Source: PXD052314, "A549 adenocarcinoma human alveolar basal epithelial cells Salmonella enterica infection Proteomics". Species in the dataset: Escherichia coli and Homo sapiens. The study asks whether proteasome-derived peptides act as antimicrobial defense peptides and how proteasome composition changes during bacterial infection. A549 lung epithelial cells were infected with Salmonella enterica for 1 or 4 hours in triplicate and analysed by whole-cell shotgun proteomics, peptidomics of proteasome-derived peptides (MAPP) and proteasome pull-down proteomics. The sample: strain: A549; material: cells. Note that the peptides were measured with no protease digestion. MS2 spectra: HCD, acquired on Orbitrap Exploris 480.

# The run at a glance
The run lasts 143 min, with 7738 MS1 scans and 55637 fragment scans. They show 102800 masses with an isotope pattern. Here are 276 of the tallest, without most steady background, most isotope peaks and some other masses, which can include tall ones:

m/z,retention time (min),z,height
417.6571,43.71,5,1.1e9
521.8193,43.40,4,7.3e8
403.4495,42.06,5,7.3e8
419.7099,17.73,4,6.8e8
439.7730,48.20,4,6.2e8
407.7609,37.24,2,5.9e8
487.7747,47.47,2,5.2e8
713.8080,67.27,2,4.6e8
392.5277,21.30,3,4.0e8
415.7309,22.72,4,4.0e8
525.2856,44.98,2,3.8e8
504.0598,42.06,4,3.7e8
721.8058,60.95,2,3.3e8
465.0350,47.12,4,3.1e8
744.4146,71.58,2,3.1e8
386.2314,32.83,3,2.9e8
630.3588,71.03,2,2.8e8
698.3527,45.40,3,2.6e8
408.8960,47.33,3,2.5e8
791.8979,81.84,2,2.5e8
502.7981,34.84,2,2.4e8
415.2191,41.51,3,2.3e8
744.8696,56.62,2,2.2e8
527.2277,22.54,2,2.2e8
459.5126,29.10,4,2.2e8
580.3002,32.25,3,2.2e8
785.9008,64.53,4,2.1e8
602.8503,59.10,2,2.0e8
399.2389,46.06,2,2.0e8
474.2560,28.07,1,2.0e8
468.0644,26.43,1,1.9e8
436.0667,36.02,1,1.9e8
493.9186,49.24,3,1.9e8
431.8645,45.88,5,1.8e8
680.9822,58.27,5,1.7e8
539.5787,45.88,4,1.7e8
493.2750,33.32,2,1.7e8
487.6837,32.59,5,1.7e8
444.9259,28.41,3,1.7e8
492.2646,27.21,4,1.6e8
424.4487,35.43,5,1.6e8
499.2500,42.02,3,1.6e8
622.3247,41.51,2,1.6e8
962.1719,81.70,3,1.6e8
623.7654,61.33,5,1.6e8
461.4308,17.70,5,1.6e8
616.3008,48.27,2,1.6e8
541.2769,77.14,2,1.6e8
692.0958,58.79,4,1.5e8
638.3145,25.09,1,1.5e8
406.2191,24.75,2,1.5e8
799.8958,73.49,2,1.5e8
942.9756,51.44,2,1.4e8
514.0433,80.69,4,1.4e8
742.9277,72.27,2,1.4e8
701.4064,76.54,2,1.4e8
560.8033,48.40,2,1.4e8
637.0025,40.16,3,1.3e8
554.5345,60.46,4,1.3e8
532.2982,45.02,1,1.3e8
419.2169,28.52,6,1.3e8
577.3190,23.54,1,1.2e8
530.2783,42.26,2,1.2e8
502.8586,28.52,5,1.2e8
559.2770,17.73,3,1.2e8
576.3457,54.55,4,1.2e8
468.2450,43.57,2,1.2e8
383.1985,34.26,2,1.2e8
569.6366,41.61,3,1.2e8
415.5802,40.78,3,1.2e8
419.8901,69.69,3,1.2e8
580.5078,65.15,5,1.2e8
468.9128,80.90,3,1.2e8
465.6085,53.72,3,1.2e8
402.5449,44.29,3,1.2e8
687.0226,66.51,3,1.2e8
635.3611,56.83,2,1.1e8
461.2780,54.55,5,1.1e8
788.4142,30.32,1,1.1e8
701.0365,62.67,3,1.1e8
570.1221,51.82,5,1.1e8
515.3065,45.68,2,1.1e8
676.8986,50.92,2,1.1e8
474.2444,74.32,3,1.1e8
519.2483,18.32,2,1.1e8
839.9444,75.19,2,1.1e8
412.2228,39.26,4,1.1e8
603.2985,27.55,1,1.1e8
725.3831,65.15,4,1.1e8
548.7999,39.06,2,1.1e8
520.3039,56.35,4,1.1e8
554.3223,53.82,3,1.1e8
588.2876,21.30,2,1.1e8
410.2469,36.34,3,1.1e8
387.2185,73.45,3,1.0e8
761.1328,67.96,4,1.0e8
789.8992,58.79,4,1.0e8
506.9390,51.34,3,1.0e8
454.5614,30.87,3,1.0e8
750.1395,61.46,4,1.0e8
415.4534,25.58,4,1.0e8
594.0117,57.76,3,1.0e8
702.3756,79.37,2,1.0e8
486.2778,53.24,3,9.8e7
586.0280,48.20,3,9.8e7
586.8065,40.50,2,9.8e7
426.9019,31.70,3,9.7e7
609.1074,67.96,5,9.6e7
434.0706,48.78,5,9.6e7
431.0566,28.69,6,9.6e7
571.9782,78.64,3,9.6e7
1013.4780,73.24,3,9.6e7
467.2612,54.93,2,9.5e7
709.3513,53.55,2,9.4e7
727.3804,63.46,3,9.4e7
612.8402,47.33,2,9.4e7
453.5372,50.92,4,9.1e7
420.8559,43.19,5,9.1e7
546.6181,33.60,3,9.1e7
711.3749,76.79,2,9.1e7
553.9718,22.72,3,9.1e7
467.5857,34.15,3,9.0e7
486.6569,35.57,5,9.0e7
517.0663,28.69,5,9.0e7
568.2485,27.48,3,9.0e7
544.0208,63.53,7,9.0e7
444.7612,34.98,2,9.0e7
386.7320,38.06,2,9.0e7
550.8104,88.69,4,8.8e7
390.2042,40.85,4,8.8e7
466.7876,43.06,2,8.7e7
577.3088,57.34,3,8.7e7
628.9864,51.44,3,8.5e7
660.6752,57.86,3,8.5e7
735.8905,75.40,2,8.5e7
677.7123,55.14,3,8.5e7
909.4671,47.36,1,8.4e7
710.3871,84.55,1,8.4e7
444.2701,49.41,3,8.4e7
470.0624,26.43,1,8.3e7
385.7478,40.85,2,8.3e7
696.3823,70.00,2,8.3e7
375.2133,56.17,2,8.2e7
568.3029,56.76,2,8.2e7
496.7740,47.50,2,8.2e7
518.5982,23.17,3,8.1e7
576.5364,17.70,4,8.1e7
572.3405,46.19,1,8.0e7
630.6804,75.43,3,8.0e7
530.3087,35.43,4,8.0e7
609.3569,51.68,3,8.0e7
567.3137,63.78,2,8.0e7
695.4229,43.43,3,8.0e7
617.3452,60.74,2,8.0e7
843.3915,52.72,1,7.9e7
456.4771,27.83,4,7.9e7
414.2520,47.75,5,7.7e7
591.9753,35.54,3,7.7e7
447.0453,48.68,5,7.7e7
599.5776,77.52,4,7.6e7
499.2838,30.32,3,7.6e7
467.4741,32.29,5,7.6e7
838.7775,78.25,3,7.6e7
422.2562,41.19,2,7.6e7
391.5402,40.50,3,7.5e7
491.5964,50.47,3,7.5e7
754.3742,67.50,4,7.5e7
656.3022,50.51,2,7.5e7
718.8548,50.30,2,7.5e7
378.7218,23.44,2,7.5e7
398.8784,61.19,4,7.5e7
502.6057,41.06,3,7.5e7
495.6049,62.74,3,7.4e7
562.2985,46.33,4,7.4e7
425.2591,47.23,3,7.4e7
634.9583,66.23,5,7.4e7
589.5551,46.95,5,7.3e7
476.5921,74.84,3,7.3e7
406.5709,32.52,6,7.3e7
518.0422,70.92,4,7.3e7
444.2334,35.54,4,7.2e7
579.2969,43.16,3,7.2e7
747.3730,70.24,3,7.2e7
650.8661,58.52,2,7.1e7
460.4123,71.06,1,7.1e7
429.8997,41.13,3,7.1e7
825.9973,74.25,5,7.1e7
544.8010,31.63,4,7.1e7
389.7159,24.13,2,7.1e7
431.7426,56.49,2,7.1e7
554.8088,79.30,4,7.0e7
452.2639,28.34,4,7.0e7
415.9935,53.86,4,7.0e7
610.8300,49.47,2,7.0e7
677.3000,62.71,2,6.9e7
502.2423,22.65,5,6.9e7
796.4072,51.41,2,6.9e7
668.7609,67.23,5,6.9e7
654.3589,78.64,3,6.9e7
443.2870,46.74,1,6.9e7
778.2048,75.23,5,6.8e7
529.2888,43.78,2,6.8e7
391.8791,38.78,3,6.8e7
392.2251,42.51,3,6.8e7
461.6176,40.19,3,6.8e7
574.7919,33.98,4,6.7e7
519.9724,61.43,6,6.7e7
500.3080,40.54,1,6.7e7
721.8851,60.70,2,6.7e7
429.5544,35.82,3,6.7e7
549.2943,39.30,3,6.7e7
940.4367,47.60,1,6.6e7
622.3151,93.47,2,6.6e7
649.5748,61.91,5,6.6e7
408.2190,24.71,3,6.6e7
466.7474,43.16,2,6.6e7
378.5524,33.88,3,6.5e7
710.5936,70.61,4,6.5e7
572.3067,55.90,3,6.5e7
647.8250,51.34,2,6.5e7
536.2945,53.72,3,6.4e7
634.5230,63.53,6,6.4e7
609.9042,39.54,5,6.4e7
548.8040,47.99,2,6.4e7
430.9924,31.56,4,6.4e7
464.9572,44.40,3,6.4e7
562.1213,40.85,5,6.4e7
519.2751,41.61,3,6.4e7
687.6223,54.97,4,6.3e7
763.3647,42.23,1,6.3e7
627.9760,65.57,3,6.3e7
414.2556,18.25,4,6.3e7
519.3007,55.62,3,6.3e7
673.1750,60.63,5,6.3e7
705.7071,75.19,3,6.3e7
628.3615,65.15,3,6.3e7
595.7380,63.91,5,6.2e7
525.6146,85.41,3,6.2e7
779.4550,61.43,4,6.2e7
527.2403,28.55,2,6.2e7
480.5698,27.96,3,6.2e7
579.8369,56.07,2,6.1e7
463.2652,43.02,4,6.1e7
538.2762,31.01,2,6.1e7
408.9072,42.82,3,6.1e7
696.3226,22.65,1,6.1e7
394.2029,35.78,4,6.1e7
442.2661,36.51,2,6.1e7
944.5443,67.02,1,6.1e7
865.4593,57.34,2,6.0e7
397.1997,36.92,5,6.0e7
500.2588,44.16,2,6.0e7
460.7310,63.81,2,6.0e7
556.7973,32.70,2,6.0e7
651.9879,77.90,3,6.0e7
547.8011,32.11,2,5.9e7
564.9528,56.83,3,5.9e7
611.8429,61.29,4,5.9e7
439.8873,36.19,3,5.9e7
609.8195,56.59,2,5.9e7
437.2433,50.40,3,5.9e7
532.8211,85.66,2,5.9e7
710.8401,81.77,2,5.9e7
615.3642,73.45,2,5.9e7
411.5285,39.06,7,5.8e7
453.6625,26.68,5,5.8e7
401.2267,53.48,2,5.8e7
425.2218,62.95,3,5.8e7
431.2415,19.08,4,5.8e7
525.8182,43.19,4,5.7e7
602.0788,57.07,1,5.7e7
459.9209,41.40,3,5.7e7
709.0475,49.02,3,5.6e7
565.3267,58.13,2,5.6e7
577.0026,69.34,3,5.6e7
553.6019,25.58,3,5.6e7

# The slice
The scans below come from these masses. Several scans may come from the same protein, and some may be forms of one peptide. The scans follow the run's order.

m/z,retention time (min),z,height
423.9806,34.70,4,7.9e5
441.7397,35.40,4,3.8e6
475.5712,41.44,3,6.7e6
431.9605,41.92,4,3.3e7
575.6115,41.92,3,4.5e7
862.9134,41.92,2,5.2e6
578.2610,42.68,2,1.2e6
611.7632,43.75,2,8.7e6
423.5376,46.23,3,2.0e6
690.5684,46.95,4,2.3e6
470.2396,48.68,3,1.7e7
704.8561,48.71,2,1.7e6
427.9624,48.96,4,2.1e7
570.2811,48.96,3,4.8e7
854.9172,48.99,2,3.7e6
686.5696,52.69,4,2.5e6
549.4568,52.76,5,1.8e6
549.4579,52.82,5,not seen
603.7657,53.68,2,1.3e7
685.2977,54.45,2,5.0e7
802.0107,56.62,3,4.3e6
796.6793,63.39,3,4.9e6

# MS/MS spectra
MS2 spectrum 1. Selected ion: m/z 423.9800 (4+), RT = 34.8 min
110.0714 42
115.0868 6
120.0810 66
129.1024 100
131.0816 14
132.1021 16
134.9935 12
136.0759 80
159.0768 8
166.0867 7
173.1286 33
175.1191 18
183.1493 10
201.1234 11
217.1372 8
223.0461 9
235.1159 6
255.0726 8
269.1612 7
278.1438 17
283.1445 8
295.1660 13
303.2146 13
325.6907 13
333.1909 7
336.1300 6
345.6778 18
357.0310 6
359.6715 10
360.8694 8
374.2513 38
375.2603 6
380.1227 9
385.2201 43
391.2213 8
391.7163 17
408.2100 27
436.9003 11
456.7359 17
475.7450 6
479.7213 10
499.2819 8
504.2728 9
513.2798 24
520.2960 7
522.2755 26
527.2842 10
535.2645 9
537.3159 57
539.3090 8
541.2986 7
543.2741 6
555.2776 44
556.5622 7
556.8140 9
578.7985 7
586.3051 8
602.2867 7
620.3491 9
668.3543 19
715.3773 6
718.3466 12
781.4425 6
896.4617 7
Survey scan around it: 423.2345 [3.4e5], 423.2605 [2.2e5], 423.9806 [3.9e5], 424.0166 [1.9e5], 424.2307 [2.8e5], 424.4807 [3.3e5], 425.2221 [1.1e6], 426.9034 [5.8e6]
Hits:
#1 RLDHKFDLMYAKR 99%
Fragment matches:
175.1191 → y1 +R
303.2146 → y2 +K
374.2513 → y3 +A
537.3159 → y4 +Y
269.1612 → y4++
668.3543 → y5 +M
781.4425 → y6 +L
391.2213 → y6++
896.4617 → y7 +D
436.9003 → y10+++ +HKF
385.2201 → b3 +RLD
522.2755 → b4 +H
325.6907 → b5++ +K
456.7359 → b7++ +FD
513.2798 → b8++ +L
578.7985 → b9++ +M
504.2728 → b4-H2O
110.0714 → H immonium
120.0810 → F immonium
136.0759 → Y immonium

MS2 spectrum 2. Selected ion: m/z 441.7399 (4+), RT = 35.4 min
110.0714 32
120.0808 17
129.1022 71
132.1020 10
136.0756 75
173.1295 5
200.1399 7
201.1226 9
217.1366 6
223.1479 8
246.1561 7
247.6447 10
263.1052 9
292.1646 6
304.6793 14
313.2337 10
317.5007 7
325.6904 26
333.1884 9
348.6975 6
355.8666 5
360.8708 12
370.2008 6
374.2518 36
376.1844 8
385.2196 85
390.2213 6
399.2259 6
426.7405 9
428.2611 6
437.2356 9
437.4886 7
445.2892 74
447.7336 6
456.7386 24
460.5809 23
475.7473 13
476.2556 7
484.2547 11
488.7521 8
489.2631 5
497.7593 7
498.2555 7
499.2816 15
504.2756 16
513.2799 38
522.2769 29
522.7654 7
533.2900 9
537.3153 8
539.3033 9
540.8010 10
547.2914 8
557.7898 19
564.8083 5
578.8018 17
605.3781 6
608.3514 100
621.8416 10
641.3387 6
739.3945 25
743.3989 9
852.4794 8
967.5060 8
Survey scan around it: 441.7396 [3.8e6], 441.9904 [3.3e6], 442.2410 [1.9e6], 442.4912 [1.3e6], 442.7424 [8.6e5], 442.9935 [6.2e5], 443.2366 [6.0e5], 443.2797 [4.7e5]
Compared with scan 1, this peptide measures about 71.04 Da heavier. The peaks in common include scan 1's b3, b4, b5++, b7++, b8++ and b9++. Moved by the same mass, divided by the ion's charge: scan 1's y1 to 246.1561 (y2 here), y2 to 374.2518 (y3 here), y3 to 445.2892 (y4 here), y4 to 608.3514 (y5 here), y4++ to 304.6793 (y5++ here).
Hits:
#1 RLDHKFDLMYAKRA 99%
Fragment matches:
246.1561 → y2 +RA
374.2518 → y3 +K
445.2892 → y4 +A
223.1479 → y4++
608.3514 → y5 +Y
304.6793 → y5++
739.3945 → y6 +M
370.2008 → y6++
852.4794 → y7 +L
426.7405 → y7++
967.5060 → y8 +D
484.2547 → y8++
557.7898 → y9++ +F
621.8416 → y10++ +K
460.5809 → y11+++ +H
385.2196 → b3 +RLD
522.2769 → b4 +H
325.6904 → b5++ +K
399.2259 → b6++ +F
456.7386 → b7++ +D
513.2799 → b8++ +L
578.8018 → b9++ +M
428.2611 → y4-NH3
475.7473 → y8-NH3++
390.2213 → b6-H2O++
447.7336 → b7-H2O++
437.2356 → precursor-H2O++++
437.4886 → precursor-NH3++++
200.1399 → internal AK
263.1052 → internal FD
376.1844 → internal FDL
110.0714 → H immonium
120.0808 → F immonium
136.0756 → Y immonium

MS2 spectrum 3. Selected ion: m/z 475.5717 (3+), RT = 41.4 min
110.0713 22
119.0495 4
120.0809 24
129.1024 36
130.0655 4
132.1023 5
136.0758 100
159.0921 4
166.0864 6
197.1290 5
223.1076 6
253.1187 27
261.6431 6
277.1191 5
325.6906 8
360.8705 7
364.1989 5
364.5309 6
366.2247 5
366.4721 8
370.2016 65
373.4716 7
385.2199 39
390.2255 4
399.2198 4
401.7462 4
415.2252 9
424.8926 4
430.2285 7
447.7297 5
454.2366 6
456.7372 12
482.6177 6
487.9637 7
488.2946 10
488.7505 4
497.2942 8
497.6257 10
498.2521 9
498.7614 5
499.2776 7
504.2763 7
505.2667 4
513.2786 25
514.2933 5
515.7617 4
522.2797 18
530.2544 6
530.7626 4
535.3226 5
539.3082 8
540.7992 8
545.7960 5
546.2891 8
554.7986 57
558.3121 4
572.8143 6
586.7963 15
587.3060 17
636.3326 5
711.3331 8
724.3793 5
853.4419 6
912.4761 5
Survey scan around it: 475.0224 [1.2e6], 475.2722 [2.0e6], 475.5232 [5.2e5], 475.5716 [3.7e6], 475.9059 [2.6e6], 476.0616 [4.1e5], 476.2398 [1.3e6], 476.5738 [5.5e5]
Compared with scan 1, this peptide measures about 268.20 Da lighter. Shared peaks include that scan's b3, b4, b5++, b7++ and b8++.
Hits:
#1 RLDHKFDLM[Oxidation]YA 99%
Fragment matches:
253.1187 → y2 +YA
385.2199 → b3 +RLD
522.2797 → b4 +H
261.6431 → b4++
325.6906 → b5++ +K
399.2198 → b6++ +F
912.4761 → b7 +D
456.7372 → b7++
513.2786 → b8++ +L
586.7963 → b9++ +M[Oxidation]
711.3331 → y6-CH4SO
390.2255 → b6-H2O++
447.7297 → b7-H2O++
454.2366 → precursor-CH4SO+++
110.0713 → H immonium
120.0809 → F immonium
136.0758 → Y immonium

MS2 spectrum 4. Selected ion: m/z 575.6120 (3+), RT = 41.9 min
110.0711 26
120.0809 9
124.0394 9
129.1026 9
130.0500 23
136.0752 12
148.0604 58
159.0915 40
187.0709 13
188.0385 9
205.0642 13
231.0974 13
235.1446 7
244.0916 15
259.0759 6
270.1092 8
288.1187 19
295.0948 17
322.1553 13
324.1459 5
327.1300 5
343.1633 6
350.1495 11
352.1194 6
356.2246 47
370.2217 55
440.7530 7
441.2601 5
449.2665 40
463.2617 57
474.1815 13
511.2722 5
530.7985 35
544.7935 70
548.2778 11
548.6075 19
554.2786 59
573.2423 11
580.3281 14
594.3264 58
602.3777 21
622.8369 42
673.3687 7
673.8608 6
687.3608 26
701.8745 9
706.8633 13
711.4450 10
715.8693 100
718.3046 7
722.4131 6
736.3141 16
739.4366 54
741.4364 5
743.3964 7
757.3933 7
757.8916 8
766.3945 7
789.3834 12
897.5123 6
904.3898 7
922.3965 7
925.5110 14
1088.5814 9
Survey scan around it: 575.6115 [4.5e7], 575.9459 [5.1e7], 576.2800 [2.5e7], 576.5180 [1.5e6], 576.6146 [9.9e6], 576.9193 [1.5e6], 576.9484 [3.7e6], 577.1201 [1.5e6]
Hits:
#1 KRAFVHWYVGEGM[Oxidation]E 99%
Fragment matches:
148.0604 → y1 +E
295.0948 → y2 +M[Oxidation]
352.1194 → y3 +G
602.3777 → b5
739.4366 → b6 +H
370.2217 → b6++
925.5110 → b7 +W
463.2617 → b7++
1088.5814 → b8 +Y
544.7935 → b8++
594.3264 → b9++ +V
622.8369 → b10++ +G
687.3608 → b11++ +E
715.8693 → b12++ +G
789.3834 → b13++ +M[Oxidation]
130.0500 → y1-H2O
231.0974 → y2-CH4SO
288.1187 → y3-CH4SO
474.1815 → y5-CH4SO
736.3141 → y7-CH4SO
922.3965 → y8-CH4SO
722.4131 → b6-NH3
706.8633 → b12-H2O++
711.4450 → a6
554.2786 → precursor-CH4SO+++
187.0709 → internal GE
205.0642 → internal GM[Oxidation]
244.0916 → internal GEG
322.1553 → internal WY-CO
324.1459 → internal HW
343.1633 → internal VGEG
350.1495 → internal WY
110.0711 → H immonium
120.0809 → F immonium
136.0752 → Y immonium
159.0915 → W immonium

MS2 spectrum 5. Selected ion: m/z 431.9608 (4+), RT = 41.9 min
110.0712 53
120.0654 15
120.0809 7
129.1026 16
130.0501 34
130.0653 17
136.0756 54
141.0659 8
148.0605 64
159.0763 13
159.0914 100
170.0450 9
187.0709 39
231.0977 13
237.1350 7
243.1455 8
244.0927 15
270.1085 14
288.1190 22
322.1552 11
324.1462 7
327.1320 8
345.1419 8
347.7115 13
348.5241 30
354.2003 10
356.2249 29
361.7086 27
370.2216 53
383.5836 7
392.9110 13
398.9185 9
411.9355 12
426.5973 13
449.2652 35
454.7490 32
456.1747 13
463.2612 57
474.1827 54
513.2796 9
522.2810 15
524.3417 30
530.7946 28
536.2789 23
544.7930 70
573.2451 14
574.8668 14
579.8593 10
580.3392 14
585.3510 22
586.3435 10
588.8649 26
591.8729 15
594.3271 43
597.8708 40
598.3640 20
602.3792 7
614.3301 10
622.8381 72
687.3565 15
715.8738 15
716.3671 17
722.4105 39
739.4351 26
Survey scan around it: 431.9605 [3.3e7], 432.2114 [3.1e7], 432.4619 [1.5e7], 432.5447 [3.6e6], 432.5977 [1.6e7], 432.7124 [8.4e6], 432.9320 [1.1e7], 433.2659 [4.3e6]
The same neutral mass as scan 4, in a different charge state and at about the same time. Recurring here: scan 4's b6++, b7++, b8++, b9++, b10++, b11++, b12++ and y1.
Hits:
#1 KRAFVHWYVGEGM[Oxidation]E 99%
Fragment matches:
148.0605 → y1 +E
602.3792 → b5
739.4351 → b6 +H
370.2216 → b6++
463.2612 → b7++ +W
544.7930 → b8++ +Y
594.3271 → b9++ +V
622.8381 → b10++ +G
687.3565 → b11++ +E
715.8738 → b12++ +G
130.0501 → y1-H2O
231.0977 → y2-CH4SO
288.1190 → y3-CH4SO
474.1827 → y5-CH4SO
585.3510 → b5-NH3
722.4105 → b6-NH3
361.7086 → b6-NH3++
454.7490 → b7-NH3++
536.2789 → b8-NH3++
614.3301 → b10-NH3++
159.0763 → internal GE-CO
187.0709 → internal GE
237.1350 → internal VH
244.0927 → internal GEG
324.1462 → internal HW
110.0712 → H immonium
120.0809 → F immonium
136.0756 → Y immonium
159.0914 → W immonium

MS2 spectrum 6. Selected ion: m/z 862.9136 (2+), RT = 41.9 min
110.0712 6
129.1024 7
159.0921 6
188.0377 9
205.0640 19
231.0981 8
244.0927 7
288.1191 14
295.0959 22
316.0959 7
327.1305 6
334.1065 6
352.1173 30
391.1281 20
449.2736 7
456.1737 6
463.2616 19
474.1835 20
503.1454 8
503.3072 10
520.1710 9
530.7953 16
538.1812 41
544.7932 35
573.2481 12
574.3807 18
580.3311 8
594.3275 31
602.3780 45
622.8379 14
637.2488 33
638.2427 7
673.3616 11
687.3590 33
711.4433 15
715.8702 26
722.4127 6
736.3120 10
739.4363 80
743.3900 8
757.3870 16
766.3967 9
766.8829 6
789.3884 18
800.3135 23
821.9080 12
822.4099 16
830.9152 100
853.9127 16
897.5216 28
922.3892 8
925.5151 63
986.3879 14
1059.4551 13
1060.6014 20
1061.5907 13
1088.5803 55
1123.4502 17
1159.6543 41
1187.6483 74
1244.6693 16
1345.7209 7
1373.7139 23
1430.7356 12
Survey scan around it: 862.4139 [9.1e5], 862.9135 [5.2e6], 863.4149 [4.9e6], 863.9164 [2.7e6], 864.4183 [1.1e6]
The same neutral mass as scan 5, at another charge and at about the same time. Recurring here: that scan's b5, b6, b7++, b8++, b9++, b10++, b11++ and b12++.
Hits:
#1 KRAFVHWYVGEGM[Oxidation]E 99%
Fragment matches:
295.0959 → y2 +M[Oxidation]E
352.1173 → y3 +G
538.1812 → y5 +GE
637.2488 → y6 +V
800.3135 → y7 +Y
986.3879 → y8 +W
1123.4502 → y9 +H
503.3072 → b4
602.3780 → b5 +V
739.4363 → b6 +H
925.5151 → b7 +W
463.2616 → b7++
1088.5803 → b8 +Y
544.7932 → b8++
1187.6483 → b9 +V
594.3275 → b9++
1244.6693 → b10 +G
622.8379 → b10++
1373.7139 → b11 +E
687.3590 → b11++
1430.7356 → b12 +G
715.8702 → b12++
789.3884 → b13++ +M[Oxidation]
231.0981 → y2-CH4SO
288.1191 → y3-CH4SO
334.1065 → y3-H2O
474.1835 → y5-CH4SO
520.1710 → y5-H2O
573.2481 → y6-CH4SO
736.3120 → y7-CH4SO
922.3892 → y8-CH4SO
1059.4551 → y9-CH4SO
722.4127 → b6-NH3
574.3807 → a5
711.4433 → a6
897.5216 → a7
1159.6543 → a9
1345.7209 → a11
830.9152 → precursor-CH4SO++
853.9127 → precursor-H2O++
205.0640 → internal GM[Oxidation]
244.0927 → internal GEG
391.1281 → internal GEGM[Oxidation]
110.0712 → H immonium
159.0921 → W immonium

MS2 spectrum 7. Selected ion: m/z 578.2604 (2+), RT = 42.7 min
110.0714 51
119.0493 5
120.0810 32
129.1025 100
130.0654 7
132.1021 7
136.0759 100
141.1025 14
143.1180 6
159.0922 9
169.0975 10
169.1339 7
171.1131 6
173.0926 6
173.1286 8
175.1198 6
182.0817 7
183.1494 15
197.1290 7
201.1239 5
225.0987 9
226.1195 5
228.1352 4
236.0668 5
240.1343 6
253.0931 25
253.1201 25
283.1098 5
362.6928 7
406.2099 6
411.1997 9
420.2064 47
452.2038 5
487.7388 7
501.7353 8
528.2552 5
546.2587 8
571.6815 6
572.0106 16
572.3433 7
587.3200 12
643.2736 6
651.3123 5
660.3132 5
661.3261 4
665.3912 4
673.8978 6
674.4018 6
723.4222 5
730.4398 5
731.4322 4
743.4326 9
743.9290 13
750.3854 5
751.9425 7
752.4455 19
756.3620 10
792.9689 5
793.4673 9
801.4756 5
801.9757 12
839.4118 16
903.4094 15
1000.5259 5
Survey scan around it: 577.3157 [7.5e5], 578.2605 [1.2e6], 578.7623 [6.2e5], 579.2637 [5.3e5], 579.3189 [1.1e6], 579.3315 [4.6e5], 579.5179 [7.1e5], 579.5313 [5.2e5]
Relative to scan 3, this peptide measures about 269.19 Da lighter. Shared peaks include scan 3's y2. Moved by the same mass, divided by the ion's charge: scan 3's b4 to 253.0931 (b2 here), b7 to 643.2736 (b5 here), b9++ to 452.2038 (b7++ here).
Hits:
#1 DHKFDLM[Oxidation]YA 80%
Fragment matches:
253.1201 → y2 +YA
253.0931 → b2 +DH
528.2552 → b4 +KF
643.2736 → b5 +D
756.3620 → b6 +L
903.4094 → b7 +M[Oxidation]
452.2038 → b7++
225.0987 → a2
546.2587 → precursor-CH4SO++
110.0714 → H immonium
120.0810 → F immonium
136.0759 → Y immonium

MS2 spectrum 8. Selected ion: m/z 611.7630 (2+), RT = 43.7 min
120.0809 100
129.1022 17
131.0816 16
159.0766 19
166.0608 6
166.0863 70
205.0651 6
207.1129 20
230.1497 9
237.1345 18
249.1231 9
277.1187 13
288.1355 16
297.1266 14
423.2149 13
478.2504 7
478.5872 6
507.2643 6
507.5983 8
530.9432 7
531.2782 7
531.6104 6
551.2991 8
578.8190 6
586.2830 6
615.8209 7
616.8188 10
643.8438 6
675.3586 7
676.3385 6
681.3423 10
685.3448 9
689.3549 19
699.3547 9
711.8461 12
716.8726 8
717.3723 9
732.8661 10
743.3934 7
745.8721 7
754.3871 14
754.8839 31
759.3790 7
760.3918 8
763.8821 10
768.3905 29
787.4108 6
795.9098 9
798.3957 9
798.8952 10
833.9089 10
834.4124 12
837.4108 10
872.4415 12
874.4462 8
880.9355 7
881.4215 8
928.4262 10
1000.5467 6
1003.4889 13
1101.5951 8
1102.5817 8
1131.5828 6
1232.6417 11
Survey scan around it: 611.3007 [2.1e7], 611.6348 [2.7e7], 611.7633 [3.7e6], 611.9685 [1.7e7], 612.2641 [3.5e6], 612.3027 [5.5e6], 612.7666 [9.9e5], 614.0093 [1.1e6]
Against scan 6, this peptide measures about 502.30 Da lighter. Shifted by that mass: scan 6's b6 to 237.1345 (b2 here), b7 to 423.2149 (b3 here), b8 to 586.2830 (b4 here), b9 to 685.3448 (b5 here), b12 to 928.4262 (b8 here).
Hits:
#1 VHWYVGEGM[Oxidation]E 90%
Fragment matches:
237.1345 → b2 +VH
423.2149 → b3 +W
586.2830 → b4 +Y
685.3448 → b5 +V
928.4262 → b8 +GEG

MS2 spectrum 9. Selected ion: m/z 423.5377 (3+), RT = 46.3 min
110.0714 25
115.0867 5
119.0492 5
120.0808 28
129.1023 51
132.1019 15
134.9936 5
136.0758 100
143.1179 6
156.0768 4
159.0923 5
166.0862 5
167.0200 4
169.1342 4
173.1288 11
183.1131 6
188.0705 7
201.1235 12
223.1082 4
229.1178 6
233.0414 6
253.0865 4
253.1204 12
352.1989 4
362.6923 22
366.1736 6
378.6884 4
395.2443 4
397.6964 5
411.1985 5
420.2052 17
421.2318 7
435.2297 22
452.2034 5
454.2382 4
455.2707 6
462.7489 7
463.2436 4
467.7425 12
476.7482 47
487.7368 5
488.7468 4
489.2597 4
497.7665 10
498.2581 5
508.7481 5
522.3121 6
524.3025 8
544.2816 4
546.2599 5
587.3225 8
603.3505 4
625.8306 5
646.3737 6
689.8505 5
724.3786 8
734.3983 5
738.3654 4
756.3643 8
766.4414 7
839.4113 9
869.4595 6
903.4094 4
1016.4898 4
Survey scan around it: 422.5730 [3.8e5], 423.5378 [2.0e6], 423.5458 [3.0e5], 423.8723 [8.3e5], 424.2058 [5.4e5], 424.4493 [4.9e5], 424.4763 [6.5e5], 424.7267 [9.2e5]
Compared with scan 3, the neutral mass is about 156.10 Da lighter. The peaks in common include scan 3's y2. Shifted by that mass, divided by the ion's charge: scan 3's b3 to 229.1178 (b2 here), b4 to 366.1736 (b3 here), b7 to 756.3643 (b6 here), b7++ to 378.6884 (b6++ here), b8++ to 435.2297 (b7++ here).
Hits:
#1 LDHKFDLM[Oxidation]YA 99%
Fragment matches:
253.1204 → y2 +YA
229.1178 → b2 +LD
366.1736 → b3 +H
756.3643 → b6 +KFD
378.6884 → b6++
869.4595 → b7 +L
435.2297 → b7++
1016.4898 → b8 +M[Oxidation]
508.7481 → b8++
738.3654 → b6-H2O
201.1235 → a2
110.0714 → H immonium
120.0808 → F immonium
136.0758 → Y immonium

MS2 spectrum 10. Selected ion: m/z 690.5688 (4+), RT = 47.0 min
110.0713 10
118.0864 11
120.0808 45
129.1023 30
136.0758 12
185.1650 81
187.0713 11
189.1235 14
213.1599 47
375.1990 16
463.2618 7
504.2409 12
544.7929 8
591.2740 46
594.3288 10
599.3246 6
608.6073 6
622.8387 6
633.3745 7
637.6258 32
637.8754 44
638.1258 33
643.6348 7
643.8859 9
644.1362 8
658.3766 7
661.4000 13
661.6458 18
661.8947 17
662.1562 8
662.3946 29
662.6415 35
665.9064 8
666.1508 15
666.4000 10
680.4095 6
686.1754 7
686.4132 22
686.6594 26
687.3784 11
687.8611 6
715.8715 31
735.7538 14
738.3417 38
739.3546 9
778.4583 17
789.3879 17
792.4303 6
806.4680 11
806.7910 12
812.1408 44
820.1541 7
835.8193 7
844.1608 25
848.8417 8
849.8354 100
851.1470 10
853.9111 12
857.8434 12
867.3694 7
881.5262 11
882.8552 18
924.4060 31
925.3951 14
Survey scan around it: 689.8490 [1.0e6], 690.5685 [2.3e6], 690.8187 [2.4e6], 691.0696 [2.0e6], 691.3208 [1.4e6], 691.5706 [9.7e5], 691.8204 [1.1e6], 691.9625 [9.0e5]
Against scan 4, the neutral mass is about 1034.43 Da heavier. Shared peaks include that scan's b7++, b8++, b9++, b10++, b12++ and b13++.
Hits:
#1 KRAFVHWYVGEGM[Oxidation]EEGEFSEARE 99%
Fragment matches:
375.1990 → y3 +ARE
504.2409 → y4 +E
591.2740 → y5 +S
738.3417 → y6 +F
924.4060 → y8 +GE
463.2618 → b7++
544.7929 → b8++ +Y
594.3288 → b9++ +V
622.8387 → b10++ +G
715.8715 → b12++ +EG
789.3879 → b13++ +M[Oxidation]
853.9111 → b14++ +E
110.0713 → H immonium
120.0808 → F immonium
136.0758 → Y immonium

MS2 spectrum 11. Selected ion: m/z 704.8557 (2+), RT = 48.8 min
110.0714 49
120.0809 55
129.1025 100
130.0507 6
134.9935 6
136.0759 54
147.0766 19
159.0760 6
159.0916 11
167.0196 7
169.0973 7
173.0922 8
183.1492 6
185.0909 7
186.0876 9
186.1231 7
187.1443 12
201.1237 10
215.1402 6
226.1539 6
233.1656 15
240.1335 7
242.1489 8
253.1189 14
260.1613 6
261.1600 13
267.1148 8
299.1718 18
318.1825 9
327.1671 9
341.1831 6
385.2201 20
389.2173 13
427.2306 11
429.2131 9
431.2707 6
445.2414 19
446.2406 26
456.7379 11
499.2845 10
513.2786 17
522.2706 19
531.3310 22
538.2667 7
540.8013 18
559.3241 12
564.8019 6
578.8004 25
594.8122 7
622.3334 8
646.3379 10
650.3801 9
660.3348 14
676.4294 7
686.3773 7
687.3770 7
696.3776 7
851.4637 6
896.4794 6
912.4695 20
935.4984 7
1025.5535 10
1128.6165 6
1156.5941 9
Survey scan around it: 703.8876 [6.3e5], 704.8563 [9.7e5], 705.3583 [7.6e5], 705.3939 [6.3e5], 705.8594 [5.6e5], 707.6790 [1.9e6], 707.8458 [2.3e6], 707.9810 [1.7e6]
Compared with scan 3, the neutral mass is about 16.00 Da lighter. Recurring here: scan 3's b3, b7, b7++, b8++ and y2. Moved by the same mass, divided by the ion's charge: that scan's b9++ to 578.8004.
Hits:
#1 RLDHKFDLMYA 99%
Fragment matches:
253.1189 → y2 +YA
385.2201 → b3 +RLD
650.3801 → b5 +HK
912.4695 → b7 +FD
456.7379 → b7++
1025.5535 → b8 +L
513.2786 → b8++
1156.5941 → b9 +M
578.8004 → b9++
660.3348 → b10++ +Y
110.0714 → H immonium
120.0809 → F immonium
136.0759 → Y immonium

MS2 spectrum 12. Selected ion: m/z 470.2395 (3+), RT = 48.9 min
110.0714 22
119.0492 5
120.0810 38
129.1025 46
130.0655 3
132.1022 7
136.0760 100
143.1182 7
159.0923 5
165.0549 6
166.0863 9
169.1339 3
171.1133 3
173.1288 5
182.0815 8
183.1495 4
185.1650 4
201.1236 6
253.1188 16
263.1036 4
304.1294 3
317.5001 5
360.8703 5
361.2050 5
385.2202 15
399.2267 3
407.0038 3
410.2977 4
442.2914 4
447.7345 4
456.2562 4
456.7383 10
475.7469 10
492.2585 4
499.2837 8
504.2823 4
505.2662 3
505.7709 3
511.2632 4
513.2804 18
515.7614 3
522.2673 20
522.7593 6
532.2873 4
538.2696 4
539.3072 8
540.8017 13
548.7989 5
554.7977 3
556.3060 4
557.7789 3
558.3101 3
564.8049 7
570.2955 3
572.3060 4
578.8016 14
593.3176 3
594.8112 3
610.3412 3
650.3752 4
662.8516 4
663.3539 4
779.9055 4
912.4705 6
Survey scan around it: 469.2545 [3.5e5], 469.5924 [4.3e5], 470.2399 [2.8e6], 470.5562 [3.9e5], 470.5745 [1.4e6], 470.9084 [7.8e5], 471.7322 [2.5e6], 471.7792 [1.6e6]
The same neutral mass as scan 11, in a different charge state and at about the same time. Shared peaks include that scan's b3, b5, b7, b7++, b8++, b9++ and y2.
Hits:
#1 RLDHKFDLMYA 99%
Fragment matches:
253.1188 → y2 +YA
385.2202 → b3 +RLD
650.3752 → b5 +HK
399.2267 → b6++ +F
912.4705 → b7 +D
456.7383 → b7++
513.2804 → b8++ +L
578.8016 → b9++ +M
447.7345 → b7-H2O++
263.1036 → internal FD
504.2823 → internal KFDL
110.0714 → H immonium
120.0810 → F immonium
136.0760 → Y immonium

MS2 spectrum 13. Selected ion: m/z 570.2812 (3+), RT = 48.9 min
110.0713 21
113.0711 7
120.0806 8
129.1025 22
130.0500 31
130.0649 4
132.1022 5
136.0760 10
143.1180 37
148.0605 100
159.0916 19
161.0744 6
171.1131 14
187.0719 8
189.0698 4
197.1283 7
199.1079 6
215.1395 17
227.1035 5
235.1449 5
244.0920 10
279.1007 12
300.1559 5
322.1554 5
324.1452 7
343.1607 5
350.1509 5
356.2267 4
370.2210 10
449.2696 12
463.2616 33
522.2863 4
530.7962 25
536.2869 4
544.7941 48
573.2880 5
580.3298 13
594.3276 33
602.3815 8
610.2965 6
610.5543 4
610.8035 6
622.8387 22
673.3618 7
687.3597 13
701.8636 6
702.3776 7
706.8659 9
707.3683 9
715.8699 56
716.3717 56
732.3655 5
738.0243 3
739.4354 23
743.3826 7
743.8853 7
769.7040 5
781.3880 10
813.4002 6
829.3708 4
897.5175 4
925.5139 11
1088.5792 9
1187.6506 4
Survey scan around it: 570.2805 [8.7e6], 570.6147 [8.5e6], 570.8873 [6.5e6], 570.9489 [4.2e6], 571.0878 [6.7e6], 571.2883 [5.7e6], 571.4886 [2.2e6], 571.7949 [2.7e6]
Compared with scan 6, the neutral mass is about 15.99 Da lighter. The peaks in common include that scan's b7++, b8, b8++, b9, b9++, b10++, b11++ and b12++. Moved by the same mass, divided by the ion's charge: scan 6's b13++ to 781.3880, y2 to 279.1007.
Hits:
#1 KRAFVHWYVGEGME 99%
Fragment matches:
148.0605 → y1 +E
279.1007 → y2 +M
602.3815 → b5
739.4354 → b6 +H
370.2210 → b6++
925.5139 → b7 +W
463.2616 → b7++
1088.5792 → b8 +Y
544.7941 → b8++
1187.6506 → b9 +V
594.3276 → b9++
622.8387 → b10++ +G
687.3597 → b11++ +E
715.8699 → b12++ +G
781.3880 → b13++ +M
130.0500 → y1-H2O
706.8659 → b12-H2O++
897.5175 → a7
161.0744 → internal GM-CO
187.0719 → internal GE
189.0698 → internal GM
244.0920 → internal GEG
322.1554 → internal WY-CO
324.1452 → internal HW
343.1607 → internal VGEG
350.1509 → internal WY
110.0713 → H immonium
120.0806 → F immonium
136.0760 → Y immonium
159.0916 → W immonium
707.3683 → b12-H2O++ M+1
716.3717 → b12++ M+1

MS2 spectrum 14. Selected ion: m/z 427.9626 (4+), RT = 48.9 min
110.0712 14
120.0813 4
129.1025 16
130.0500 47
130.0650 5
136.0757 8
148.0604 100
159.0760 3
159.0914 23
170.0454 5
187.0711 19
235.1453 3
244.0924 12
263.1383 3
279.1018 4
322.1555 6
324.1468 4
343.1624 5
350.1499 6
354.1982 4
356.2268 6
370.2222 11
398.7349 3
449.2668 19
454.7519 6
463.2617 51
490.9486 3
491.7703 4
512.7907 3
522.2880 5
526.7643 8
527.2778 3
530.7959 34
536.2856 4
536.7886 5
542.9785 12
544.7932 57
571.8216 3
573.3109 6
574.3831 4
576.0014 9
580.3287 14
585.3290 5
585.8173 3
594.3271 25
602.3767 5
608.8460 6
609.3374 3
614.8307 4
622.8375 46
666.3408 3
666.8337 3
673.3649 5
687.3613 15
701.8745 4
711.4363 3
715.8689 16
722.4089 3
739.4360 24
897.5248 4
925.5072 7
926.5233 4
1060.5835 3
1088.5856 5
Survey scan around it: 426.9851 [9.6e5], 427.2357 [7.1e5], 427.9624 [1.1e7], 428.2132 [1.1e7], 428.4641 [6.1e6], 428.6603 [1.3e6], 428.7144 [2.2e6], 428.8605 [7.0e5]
The same neutral mass as scan 13, at another charge and at about the same time. Shared peaks include that scan's b8, b8++, b9++, b10++, b11++, b12++, y1 and y2.
Hits:
#1 KRAFVHWYVGEGME 99%
Fragment matches:
148.0604 → y1 +E
279.1018 → y2 +M
602.3767 → b5
739.4360 → b6 +H
370.2222 → b6++
925.5072 → b7 +W
463.2617 → b7++
1088.5856 → b8 +Y
544.7932 → b8++
594.3271 → b9++ +V
622.8375 → b10++ +G
687.3613 → b11++ +E
715.8689 → b12++ +G
130.0500 → y1-H2O
722.4089 → b6-NH3
454.7519 → b7-NH3++
536.2856 → b8-NH3++
585.8173 → b9-NH3++
574.3831 → a5
711.4363 → a6
897.5248 → a7
1060.5835 → a8
159.0760 → internal GE-CO
187.0711 → internal GE
235.1453 → internal YV-CO
244.0924 → internal GEG
263.1383 → internal YV
322.1555 → internal WY-CO
324.1468 → internal HW
343.1624 → internal VGEG
350.1499 → internal WY
110.0712 → H immonium
120.0813 → F immonium
136.0757 → Y immonium
159.0914 → W immonium
536.7886 → b8-NH3++ M+1

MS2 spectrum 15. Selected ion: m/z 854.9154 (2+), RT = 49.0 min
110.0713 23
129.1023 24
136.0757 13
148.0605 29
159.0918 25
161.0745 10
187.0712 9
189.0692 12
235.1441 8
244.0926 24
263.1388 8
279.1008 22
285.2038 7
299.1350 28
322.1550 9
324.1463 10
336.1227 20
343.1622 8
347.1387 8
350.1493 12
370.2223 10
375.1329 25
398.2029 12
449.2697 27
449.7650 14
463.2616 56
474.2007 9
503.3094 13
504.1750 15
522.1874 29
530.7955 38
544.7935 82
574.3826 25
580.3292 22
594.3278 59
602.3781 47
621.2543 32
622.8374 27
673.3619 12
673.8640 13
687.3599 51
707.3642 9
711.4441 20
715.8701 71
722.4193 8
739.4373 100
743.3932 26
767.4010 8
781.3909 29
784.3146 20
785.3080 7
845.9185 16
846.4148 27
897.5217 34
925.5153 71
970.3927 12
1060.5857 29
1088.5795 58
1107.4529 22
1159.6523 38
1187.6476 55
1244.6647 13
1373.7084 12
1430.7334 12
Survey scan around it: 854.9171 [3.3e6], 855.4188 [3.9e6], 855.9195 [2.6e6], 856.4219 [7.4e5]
The same neutral mass as scan 14, at another charge and at about the same time. Shared peaks include that scan's b8, b8++, b9++, b10++, b11++, b12++, y1 and y2.
Hits:
#1 KRAFVHWYVGEGME 99%
Fragment matches:
148.0605 → y1 +E
279.1008 → y2 +M
336.1227 → y3 +G
522.1874 → y5 +GE
621.2543 → y6 +V
784.3146 → y7 +Y
970.3927 → y8 +W
1107.4529 → y9 +H
285.2038 → b2 +KR
503.3094 → b4 +AF
602.3781 → b5 +V
739.4373 → b6 +H
925.5153 → b7 +W
463.2616 → b7++
1088.5795 → b8 +Y
544.7935 → b8++
1187.6476 → b9 +V
594.3278 → b9++
1244.6647 → b10 +G
622.8374 → b10++
1373.7084 → b11 +E
687.3599 → b11++
1430.7334 → b12 +G
715.8701 → b12++
781.3909 → b13++ +M
504.1750 → y5-H2O
707.3642 → b12-NH3++
574.3826 → a5
711.4441 → a6
897.5217 → a7
1060.5857 → a8
1159.6523 → a9
845.9185 → precursor-H2O++
161.0745 → internal GM-CO
187.0712 → internal GE
189.0692 → internal GM
235.1441 → internal YV-CO
244.0926 → internal GEG
263.1388 → internal YV
322.1550 → internal WY-CO
324.1463 → internal HW
343.1622 → internal VGEG
350.1493 → internal WY
375.1329 → internal GEGM
110.0713 → H immonium
136.0757 → Y immonium
159.0918 → W immonium
846.4148 → precursor-H2O++ M+1

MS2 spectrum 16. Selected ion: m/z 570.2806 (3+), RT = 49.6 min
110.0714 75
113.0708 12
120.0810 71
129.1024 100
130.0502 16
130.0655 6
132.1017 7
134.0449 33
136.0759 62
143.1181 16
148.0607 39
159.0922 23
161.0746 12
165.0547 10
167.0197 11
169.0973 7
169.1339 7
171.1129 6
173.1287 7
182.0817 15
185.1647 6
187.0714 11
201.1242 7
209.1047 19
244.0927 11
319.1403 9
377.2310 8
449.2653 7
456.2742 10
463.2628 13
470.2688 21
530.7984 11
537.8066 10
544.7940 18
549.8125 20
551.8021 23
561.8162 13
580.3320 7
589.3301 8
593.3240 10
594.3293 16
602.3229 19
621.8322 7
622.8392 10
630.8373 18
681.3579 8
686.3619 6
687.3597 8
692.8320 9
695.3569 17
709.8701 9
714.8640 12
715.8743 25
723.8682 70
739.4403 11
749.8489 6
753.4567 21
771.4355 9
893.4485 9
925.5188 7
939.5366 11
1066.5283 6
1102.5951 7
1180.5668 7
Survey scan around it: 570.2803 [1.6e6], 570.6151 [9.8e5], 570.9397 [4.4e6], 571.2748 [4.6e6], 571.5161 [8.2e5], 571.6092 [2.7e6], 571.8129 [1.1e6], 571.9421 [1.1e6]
Same neutral mass as scan 14, at another charge. Recurring here: scan 14's b7, b7++, b8++, b9++, b10++, b11++, b12++ and y1.
Hits:
#1 KRAFVHWYVGEGME 99%
Fragment matches:
148.0607 → y1 +E
739.4403 → b6
925.5188 → b7 +W
463.2628 → b7++
544.7940 → b8++ +Y
594.3293 → b9++ +V
622.8392 → b10++ +G
687.3597 → b11++ +E
715.8743 → b12++ +G
130.0502 → y1-H2O
244.0927 → internal GEG
110.0714 → H immonium
120.0810 → F immonium
136.0759 → Y immonium
159.0922 → W immonium

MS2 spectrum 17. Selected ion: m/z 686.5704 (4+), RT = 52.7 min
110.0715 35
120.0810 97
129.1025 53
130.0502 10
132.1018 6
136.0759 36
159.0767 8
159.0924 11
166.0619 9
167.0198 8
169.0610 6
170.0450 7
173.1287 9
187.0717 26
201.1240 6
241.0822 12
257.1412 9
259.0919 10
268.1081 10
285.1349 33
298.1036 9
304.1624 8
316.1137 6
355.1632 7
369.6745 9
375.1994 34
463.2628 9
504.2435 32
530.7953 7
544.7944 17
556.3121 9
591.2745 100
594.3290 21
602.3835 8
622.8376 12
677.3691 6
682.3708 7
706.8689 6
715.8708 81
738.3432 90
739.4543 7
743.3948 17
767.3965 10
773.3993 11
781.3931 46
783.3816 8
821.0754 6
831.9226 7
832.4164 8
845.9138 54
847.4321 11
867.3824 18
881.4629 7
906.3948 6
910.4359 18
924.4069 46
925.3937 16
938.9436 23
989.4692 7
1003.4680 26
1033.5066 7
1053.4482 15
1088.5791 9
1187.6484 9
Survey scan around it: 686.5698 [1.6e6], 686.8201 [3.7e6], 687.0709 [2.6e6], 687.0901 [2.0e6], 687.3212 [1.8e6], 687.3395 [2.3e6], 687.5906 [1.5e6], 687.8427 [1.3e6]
Against scan 10, this peptide measures about 15.99 Da lighter. The peaks in common include scan 10's b9++, b10++, b12++, y3, y4, y5, y6 and y8. Moved by the same mass, divided by the ion's charge: that scan's b13++ to 781.3931, b14++ to 845.9138.
Hits:
#1 KRAFVHWYVGEGMEEGEFSEARE 99%
Fragment matches:
304.1624 → y2 +RE
375.1994 → y3 +A
504.2435 → y4 +E
591.2745 → y5 +S
738.3432 → y6 +F
369.6745 → y6++
867.3824 → y7 +E
924.4069 → y8 +G
1053.4482 → y9 +E
602.3835 → b5
463.2628 → b7++ +HW
1088.5791 → b8 +Y
544.7944 → b8++
1187.6484 → b9 +V
594.3290 → b9++
622.8376 → b10++ +G
715.8708 → b12++ +EG
781.3931 → b13++ +M
845.9138 → b14++ +E
910.4359 → b15++ +E
938.9436 → b16++ +G
1003.4680 → b17++ +E
130.0502 → y1-H2O
906.3948 → y8-H2O
706.8689 → b12-H2O++
159.0767 → internal GE-CO
169.0610 → internal GE-H2O
187.0717 → internal GE
241.0822 → internal EE-H2O
259.0919 → internal EE
298.1036 → internal EEG-H2O
316.1137 → internal EEG
110.0715 → H immonium
120.0810 → F immonium
136.0759 → Y immonium
159.0924 → W immonium

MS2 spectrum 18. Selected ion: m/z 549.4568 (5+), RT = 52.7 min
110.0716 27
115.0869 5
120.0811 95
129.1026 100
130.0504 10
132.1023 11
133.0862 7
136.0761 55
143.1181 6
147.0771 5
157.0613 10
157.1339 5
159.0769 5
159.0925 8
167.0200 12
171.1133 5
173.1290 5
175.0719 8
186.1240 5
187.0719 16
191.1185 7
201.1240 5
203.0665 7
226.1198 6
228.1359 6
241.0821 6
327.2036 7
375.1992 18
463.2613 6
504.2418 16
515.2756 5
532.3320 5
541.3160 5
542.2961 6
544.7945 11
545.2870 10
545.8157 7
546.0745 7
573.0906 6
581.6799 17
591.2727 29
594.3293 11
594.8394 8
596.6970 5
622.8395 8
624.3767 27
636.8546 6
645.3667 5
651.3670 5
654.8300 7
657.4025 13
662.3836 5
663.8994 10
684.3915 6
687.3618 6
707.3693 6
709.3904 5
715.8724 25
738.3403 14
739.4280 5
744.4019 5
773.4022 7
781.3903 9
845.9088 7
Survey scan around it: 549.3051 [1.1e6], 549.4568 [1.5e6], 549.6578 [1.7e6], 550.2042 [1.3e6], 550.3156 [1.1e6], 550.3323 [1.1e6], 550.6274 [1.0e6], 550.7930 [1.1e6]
Same neutral mass as scan 17, at another charge and at about the same time. Recurring here: that scan's b10++, b12++, b13++, b14++, y3, y4, y5 and y6.
Hits:
#1 KRAFVHWYVGEGMEEGEFSEARE 99%
Fragment matches:
375.1992 → y3 +ARE
504.2418 → y4 +E
591.2727 → y5 +S
738.3403 → y6 +F
739.4280 → b6
463.2613 → b7++ +W
544.7945 → b8++ +Y
594.3293 → b9++ +V
622.8395 → b10++ +G
687.3618 → b11++ +E
715.8724 → b12++ +G
781.3903 → b13++ +M
845.9088 → b14++ +E
130.0504 → y1-H2O
159.0769 → internal GE-CO
187.0719 → internal GE
110.0716 → H immonium
120.0811 → F immonium
136.0761 → Y immonium
159.0925 → W immonium

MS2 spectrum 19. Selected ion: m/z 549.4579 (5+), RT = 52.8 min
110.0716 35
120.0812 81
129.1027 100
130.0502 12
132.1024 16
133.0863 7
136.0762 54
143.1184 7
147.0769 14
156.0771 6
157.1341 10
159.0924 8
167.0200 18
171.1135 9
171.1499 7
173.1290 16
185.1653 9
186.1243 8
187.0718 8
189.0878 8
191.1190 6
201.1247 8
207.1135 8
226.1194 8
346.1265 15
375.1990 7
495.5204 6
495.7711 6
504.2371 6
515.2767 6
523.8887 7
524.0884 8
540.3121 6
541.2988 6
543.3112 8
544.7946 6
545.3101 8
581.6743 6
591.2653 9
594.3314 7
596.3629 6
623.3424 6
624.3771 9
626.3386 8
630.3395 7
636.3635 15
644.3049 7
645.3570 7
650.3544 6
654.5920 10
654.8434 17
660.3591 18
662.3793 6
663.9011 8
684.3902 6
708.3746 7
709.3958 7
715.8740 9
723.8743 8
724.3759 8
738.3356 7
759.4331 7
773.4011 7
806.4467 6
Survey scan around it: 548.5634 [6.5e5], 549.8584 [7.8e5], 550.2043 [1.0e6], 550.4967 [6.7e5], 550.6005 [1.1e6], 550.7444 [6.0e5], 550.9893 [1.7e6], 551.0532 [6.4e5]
Same neutral mass as scan 17, at another charge and at about the same time. The peaks in common include scan 17's b8++, b9++, b12++, y3, y4, y5 and y6.
Hits:
#1 KRAFVHWYVGEGMEEGEFSEARE 90%
Fragment matches:
375.1990 → y3 +ARE
504.2371 → y4 +E
591.2653 → y5 +S
738.3356 → y6 +F
544.7946 → b8++
594.3314 → b9++ +V
715.8740 → b12++ +GEG
130.0502 → y1-H2O
110.0716 → H immonium
120.0812 → F immonium
136.0762 → Y immonium
159.0924 → W immonium

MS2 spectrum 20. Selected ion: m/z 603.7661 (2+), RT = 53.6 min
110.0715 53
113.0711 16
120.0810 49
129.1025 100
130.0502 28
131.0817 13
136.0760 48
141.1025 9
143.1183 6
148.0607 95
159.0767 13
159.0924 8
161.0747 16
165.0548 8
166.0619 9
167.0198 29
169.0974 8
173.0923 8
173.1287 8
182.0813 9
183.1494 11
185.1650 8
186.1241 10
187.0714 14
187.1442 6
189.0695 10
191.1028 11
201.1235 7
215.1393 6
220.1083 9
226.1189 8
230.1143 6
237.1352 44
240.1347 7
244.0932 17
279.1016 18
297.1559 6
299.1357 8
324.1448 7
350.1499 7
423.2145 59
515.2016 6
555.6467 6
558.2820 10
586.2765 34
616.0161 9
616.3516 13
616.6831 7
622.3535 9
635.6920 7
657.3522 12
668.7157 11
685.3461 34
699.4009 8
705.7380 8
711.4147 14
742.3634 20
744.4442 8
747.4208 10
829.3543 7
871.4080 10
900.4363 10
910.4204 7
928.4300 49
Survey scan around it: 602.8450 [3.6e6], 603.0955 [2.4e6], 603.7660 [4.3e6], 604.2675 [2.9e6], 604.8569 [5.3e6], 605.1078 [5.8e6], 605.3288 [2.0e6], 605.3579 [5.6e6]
Relative to scan 8, the neutral mass is about 15.99 Da lighter. The peaks in common include that scan's b2, b3, b4, b5 and b8.
Hits:
#1 VHWYVGEGME 99%
Fragment matches:
148.0607 → y1 +E
279.1016 → y2 +M
237.1352 → b2 +VH
423.2145 → b3 +W
586.2765 → b4 +Y
685.3461 → b5 +V
742.3634 → b6 +G
871.4080 → b7 +E
928.4300 → b8 +G
130.0502 → y1-H2O
910.4204 → b8-H2O
558.2820 → a4
657.3522 → a5
900.4363 → a8
159.0767 → internal GE-CO
161.0747 → internal GM-CO
187.0714 → internal GE
189.0695 → internal GM
244.0932 → internal GEG
324.1448 → internal HW
350.1499 → internal WY
110.0715 → H immonium
136.0760 → Y immonium
159.0924 → W immonium

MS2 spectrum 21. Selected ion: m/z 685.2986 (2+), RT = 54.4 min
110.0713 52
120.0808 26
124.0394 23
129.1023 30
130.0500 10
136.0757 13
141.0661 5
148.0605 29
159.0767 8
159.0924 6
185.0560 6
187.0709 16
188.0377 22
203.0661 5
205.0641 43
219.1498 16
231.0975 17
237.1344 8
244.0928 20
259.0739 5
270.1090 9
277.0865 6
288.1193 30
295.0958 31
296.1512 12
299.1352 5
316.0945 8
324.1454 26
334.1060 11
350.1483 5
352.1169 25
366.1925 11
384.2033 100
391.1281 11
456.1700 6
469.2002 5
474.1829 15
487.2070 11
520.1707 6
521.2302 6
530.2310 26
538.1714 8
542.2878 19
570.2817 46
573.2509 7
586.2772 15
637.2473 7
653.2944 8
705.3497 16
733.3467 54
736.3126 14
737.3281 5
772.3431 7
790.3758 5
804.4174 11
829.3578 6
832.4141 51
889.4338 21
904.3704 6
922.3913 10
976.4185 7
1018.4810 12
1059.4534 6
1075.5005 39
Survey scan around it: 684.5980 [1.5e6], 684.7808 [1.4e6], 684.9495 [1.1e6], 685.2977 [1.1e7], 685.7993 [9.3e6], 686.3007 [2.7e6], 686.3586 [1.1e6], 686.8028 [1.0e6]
Against scan 8, the neutral mass is about 147.07 Da heavier. Shifted by that mass: scan 8's b2 to 384.2033 (b3 here), b3 to 570.2817 (b4 here), b4 to 733.3467 (b5 here), b5 to 832.4141 (b6 here), b8 to 1075.5005 (b9 here).
Hits:
#1 FVHWYVGEGM[Oxidation]E 99%
Fragment matches:
148.0605 → y1 +E
295.0958 → y2 +M[Oxidation]
352.1169 → y3 +G
637.2473 → y6 +VGE
384.2033 → b3 +FVH
570.2817 → b4 +W
733.3467 → b5 +Y
832.4141 → b6 +V
889.4338 → b7 +G
1018.4810 → b8 +E
1075.5005 → b9 +G
130.0500 → y1-H2O
231.0975 → y2-CH4SO
277.0865 → y2-H2O
288.1193 → y3-CH4SO
334.1060 → y3-H2O
474.1829 → y5-CH4SO
520.1707 → y5-H2O
573.2509 → y6-CH4SO
736.3126 → y7-CH4SO
922.3913 → y8-CH4SO
1059.4534 → y9-CH4SO
366.1925 → b3-H2O
219.1498 → a2
542.2878 → a4
705.3497 → a5
804.4174 → a6
653.2944 → precursor-CH4SO++
159.0767 → internal GE-CO
187.0709 → internal GE
205.0641 → internal GM[Oxidation]
237.1344 → internal VH
244.0928 → internal GEG
296.1512 → internal HW-CO
324.1454 → internal HW
350.1483 → internal WY
391.1281 → internal GEGM[Oxidation]
487.2070 → internal HWY
586.2772 → internal VHWY
110.0713 → H immonium
120.0808 → F immonium
136.0757 → Y immonium
159.0924 → W immonium

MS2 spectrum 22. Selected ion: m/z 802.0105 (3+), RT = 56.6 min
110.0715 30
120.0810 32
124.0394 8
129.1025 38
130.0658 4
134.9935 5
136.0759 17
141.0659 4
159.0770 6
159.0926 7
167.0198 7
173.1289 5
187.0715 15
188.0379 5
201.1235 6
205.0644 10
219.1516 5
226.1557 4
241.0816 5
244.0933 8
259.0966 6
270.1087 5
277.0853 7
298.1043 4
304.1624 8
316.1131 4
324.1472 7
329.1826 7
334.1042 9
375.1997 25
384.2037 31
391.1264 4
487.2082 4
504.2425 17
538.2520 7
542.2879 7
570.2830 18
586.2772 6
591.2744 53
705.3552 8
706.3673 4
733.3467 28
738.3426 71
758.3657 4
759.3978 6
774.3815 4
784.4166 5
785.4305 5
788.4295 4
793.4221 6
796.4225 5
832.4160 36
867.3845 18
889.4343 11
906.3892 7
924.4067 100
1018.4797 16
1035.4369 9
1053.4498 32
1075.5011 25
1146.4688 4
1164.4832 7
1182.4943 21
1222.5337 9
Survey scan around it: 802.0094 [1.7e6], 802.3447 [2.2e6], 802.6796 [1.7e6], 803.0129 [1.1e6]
Compared with scan 10, this peptide measures about 355.24 Da lighter. The peaks in common include scan 10's y3, y4, y5, y6 and y8. Shifted by that mass, divided by the ion's charge: scan 10's b12++ to 538.2520 (b9++ here).
Hits:
#1 FVHWYVGEGM[Oxidation]EEGEFSEARE 99%
Fragment matches:
304.1624 → y2 +RE
375.1997 → y3 +A
504.2425 → y4 +E
591.2744 → y5 +S
738.3426 → y6 +F
867.3845 → y7 +E
924.4067 → y8 +G
1053.4498 → y9 +E
1182.4943 → y10 +E
384.2037 → b3 +FVH
570.2830 → b4 +W
733.3467 → b5 +Y
832.4160 → b6 +V
889.4343 → b7 +G
1018.4797 → b8 +E
1075.5011 → b9 +G
538.2520 → b9++
1222.5337 → b10 +M[Oxidation]
906.3892 → y8-H2O
1035.4369 → y9-H2O
1164.4832 → y10-H2O
219.1516 → a2
542.2879 → a4
705.3552 → a5
159.0770 → internal GE-CO
187.0715 → internal GE
205.0644 → internal GM[Oxidation]
244.0933 → internal GEG
277.0853 → internal M[Oxidation]E
298.1043 → internal EEG-H2O
316.1131 → internal EEG
324.1472 → internal HW
334.1042 → internal EGM[Oxidation]
391.1264 → internal GEGM[Oxidation]
487.2082 → internal HWY
586.2772 → internal VHWY
110.0715 → H immonium
120.0810 → F immonium
136.0759 → Y immonium
159.0926 → W immonium

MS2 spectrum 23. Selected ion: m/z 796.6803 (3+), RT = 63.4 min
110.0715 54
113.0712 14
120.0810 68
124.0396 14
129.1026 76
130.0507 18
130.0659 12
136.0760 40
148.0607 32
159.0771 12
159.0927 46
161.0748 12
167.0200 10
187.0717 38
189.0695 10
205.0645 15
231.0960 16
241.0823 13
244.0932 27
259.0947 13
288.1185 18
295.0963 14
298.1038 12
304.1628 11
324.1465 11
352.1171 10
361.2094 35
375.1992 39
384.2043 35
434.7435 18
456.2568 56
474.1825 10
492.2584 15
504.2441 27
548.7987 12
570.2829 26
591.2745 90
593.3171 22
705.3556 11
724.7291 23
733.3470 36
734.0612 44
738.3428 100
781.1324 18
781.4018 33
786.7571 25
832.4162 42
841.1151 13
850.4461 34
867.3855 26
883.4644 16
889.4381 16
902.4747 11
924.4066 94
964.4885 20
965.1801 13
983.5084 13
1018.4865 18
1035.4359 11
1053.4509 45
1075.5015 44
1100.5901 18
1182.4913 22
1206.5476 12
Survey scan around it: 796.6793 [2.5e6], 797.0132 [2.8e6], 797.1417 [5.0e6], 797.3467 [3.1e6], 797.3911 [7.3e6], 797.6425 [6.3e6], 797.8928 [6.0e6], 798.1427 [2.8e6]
Compared with scan 22, the neutral mass is about 15.99 Da lighter. Recurring here: that scan's y3, y4, y5, y6, y7, y8, y9 and y10. Moved by the same mass: that scan's b10 to 1206.5476.
Hits:
#1 FVHWYVGEGMEEGEFSEARE 99%
Fragment matches:
148.0607 → y1 +E
304.1628 → y2 +R
375.1992 → y3 +A
504.2441 → y4 +E
591.2745 → y5 +S
738.3428 → y6 +F
867.3855 → y7 +E
924.4066 → y8 +G
1053.4509 → y9 +E
1182.4913 → y10 +E
384.2043 → b3 +FVH
570.2829 → b4 +W
733.3470 → b5 +Y
832.4162 → b6 +V
889.4381 → b7 +G
1018.4865 → b8 +E
1075.5015 → b9 +G
1206.5476 → b10 +M
130.0507 → y1-H2O
1035.4359 → y9-H2O
705.3556 → a5
159.0771 → internal GE-CO
161.0748 → internal GM-CO
187.0717 → internal GE
189.0695 → internal GM
231.0960 → internal EE-CO
241.0823 → internal EE-H2O
244.0932 → internal GEG
259.0947 → internal EE
288.1185 → internal SEA
324.1465 → internal HW
110.0715 → H immonium
120.0810 → F immonium
136.0760 → Y immonium
159.0927 → W immonium

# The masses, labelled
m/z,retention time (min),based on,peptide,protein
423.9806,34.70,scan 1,RLDHKFDLMYAKR,TUBA1B (or a close relative)
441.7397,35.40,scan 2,RLDHKFDLMYAKRA,TUBA1B (or a close relative)
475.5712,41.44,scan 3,RLDHKFDLM[Oxidation]YA,TUBA1B (or a close relative)
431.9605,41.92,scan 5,KRAFVHWYVGEGM[Oxidation]E,TUBA1B (or a close relative)
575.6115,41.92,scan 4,KRAFVHWYVGEGM[Oxidation]E,TUBA1B (or a close relative)
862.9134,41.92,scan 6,KRAFVHWYVGEGM[Oxidation]E,TUBA1B (or a close relative)
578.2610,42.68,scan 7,DHKFDLM[Oxidation]YA (uncertain),"TUBA1B (or a close relative), if the peptide is right"
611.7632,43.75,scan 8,VHWYVGEGM[Oxidation]E,TUBA1B (or a close relative)
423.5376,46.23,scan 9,LDHKFDLM[Oxidation]YA,TUBA1B (or a close relative)
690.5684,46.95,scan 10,KRAFVHWYVGEGM[Oxidation]EEGEFSEARE,TUBA1B (or a close relative)
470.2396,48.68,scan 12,RLDHKFDLMYA,TUBA1B (or a close relative)
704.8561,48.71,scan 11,RLDHKFDLMYA,TUBA1B (or a close relative)
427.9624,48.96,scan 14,KRAFVHWYVGEGME,TUBA1B (or a close relative)
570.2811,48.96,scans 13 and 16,KRAFVHWYVGEGME,TUBA1B (or a close relative)
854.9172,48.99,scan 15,KRAFVHWYVGEGME,TUBA1B (or a close relative)
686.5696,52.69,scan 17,KRAFVHWYVGEGMEEGEFSEARE,TUBA1B (or a close relative)
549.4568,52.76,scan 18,KRAFVHWYVGEGMEEGEFSEARE,TUBA1B (or a close relative)
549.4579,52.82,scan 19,KRAFVHWYVGEGMEEGEFSEARE,TUBA1B (or a close relative)
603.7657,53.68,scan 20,VHWYVGEGME,TUBA1B (or a close relative)
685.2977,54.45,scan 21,FVHWYVGEGM[Oxidation]E,TUBA1B (or a close relative)
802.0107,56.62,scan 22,FVHWYVGEGM[Oxidation]EEGEFSEARE,TUBA1B (or a close relative)
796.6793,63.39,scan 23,FVHWYVGEGMEEGEFSEARE,TUBA1B (or a close relative)

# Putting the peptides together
- Scans 1, 2, 3, 4, 5, 6, 8, 9, 10, 11, 12, 13, 14, 15, 16, 17, 18, 19, 20, 21, 22 and 23: 9 peptides of Tubulin alpha-1B chain (TUBA1B, P68363). These scans cover residues 390-423 of its 451 residues. Each could also come from a close relative. Scan 7 may belong here too.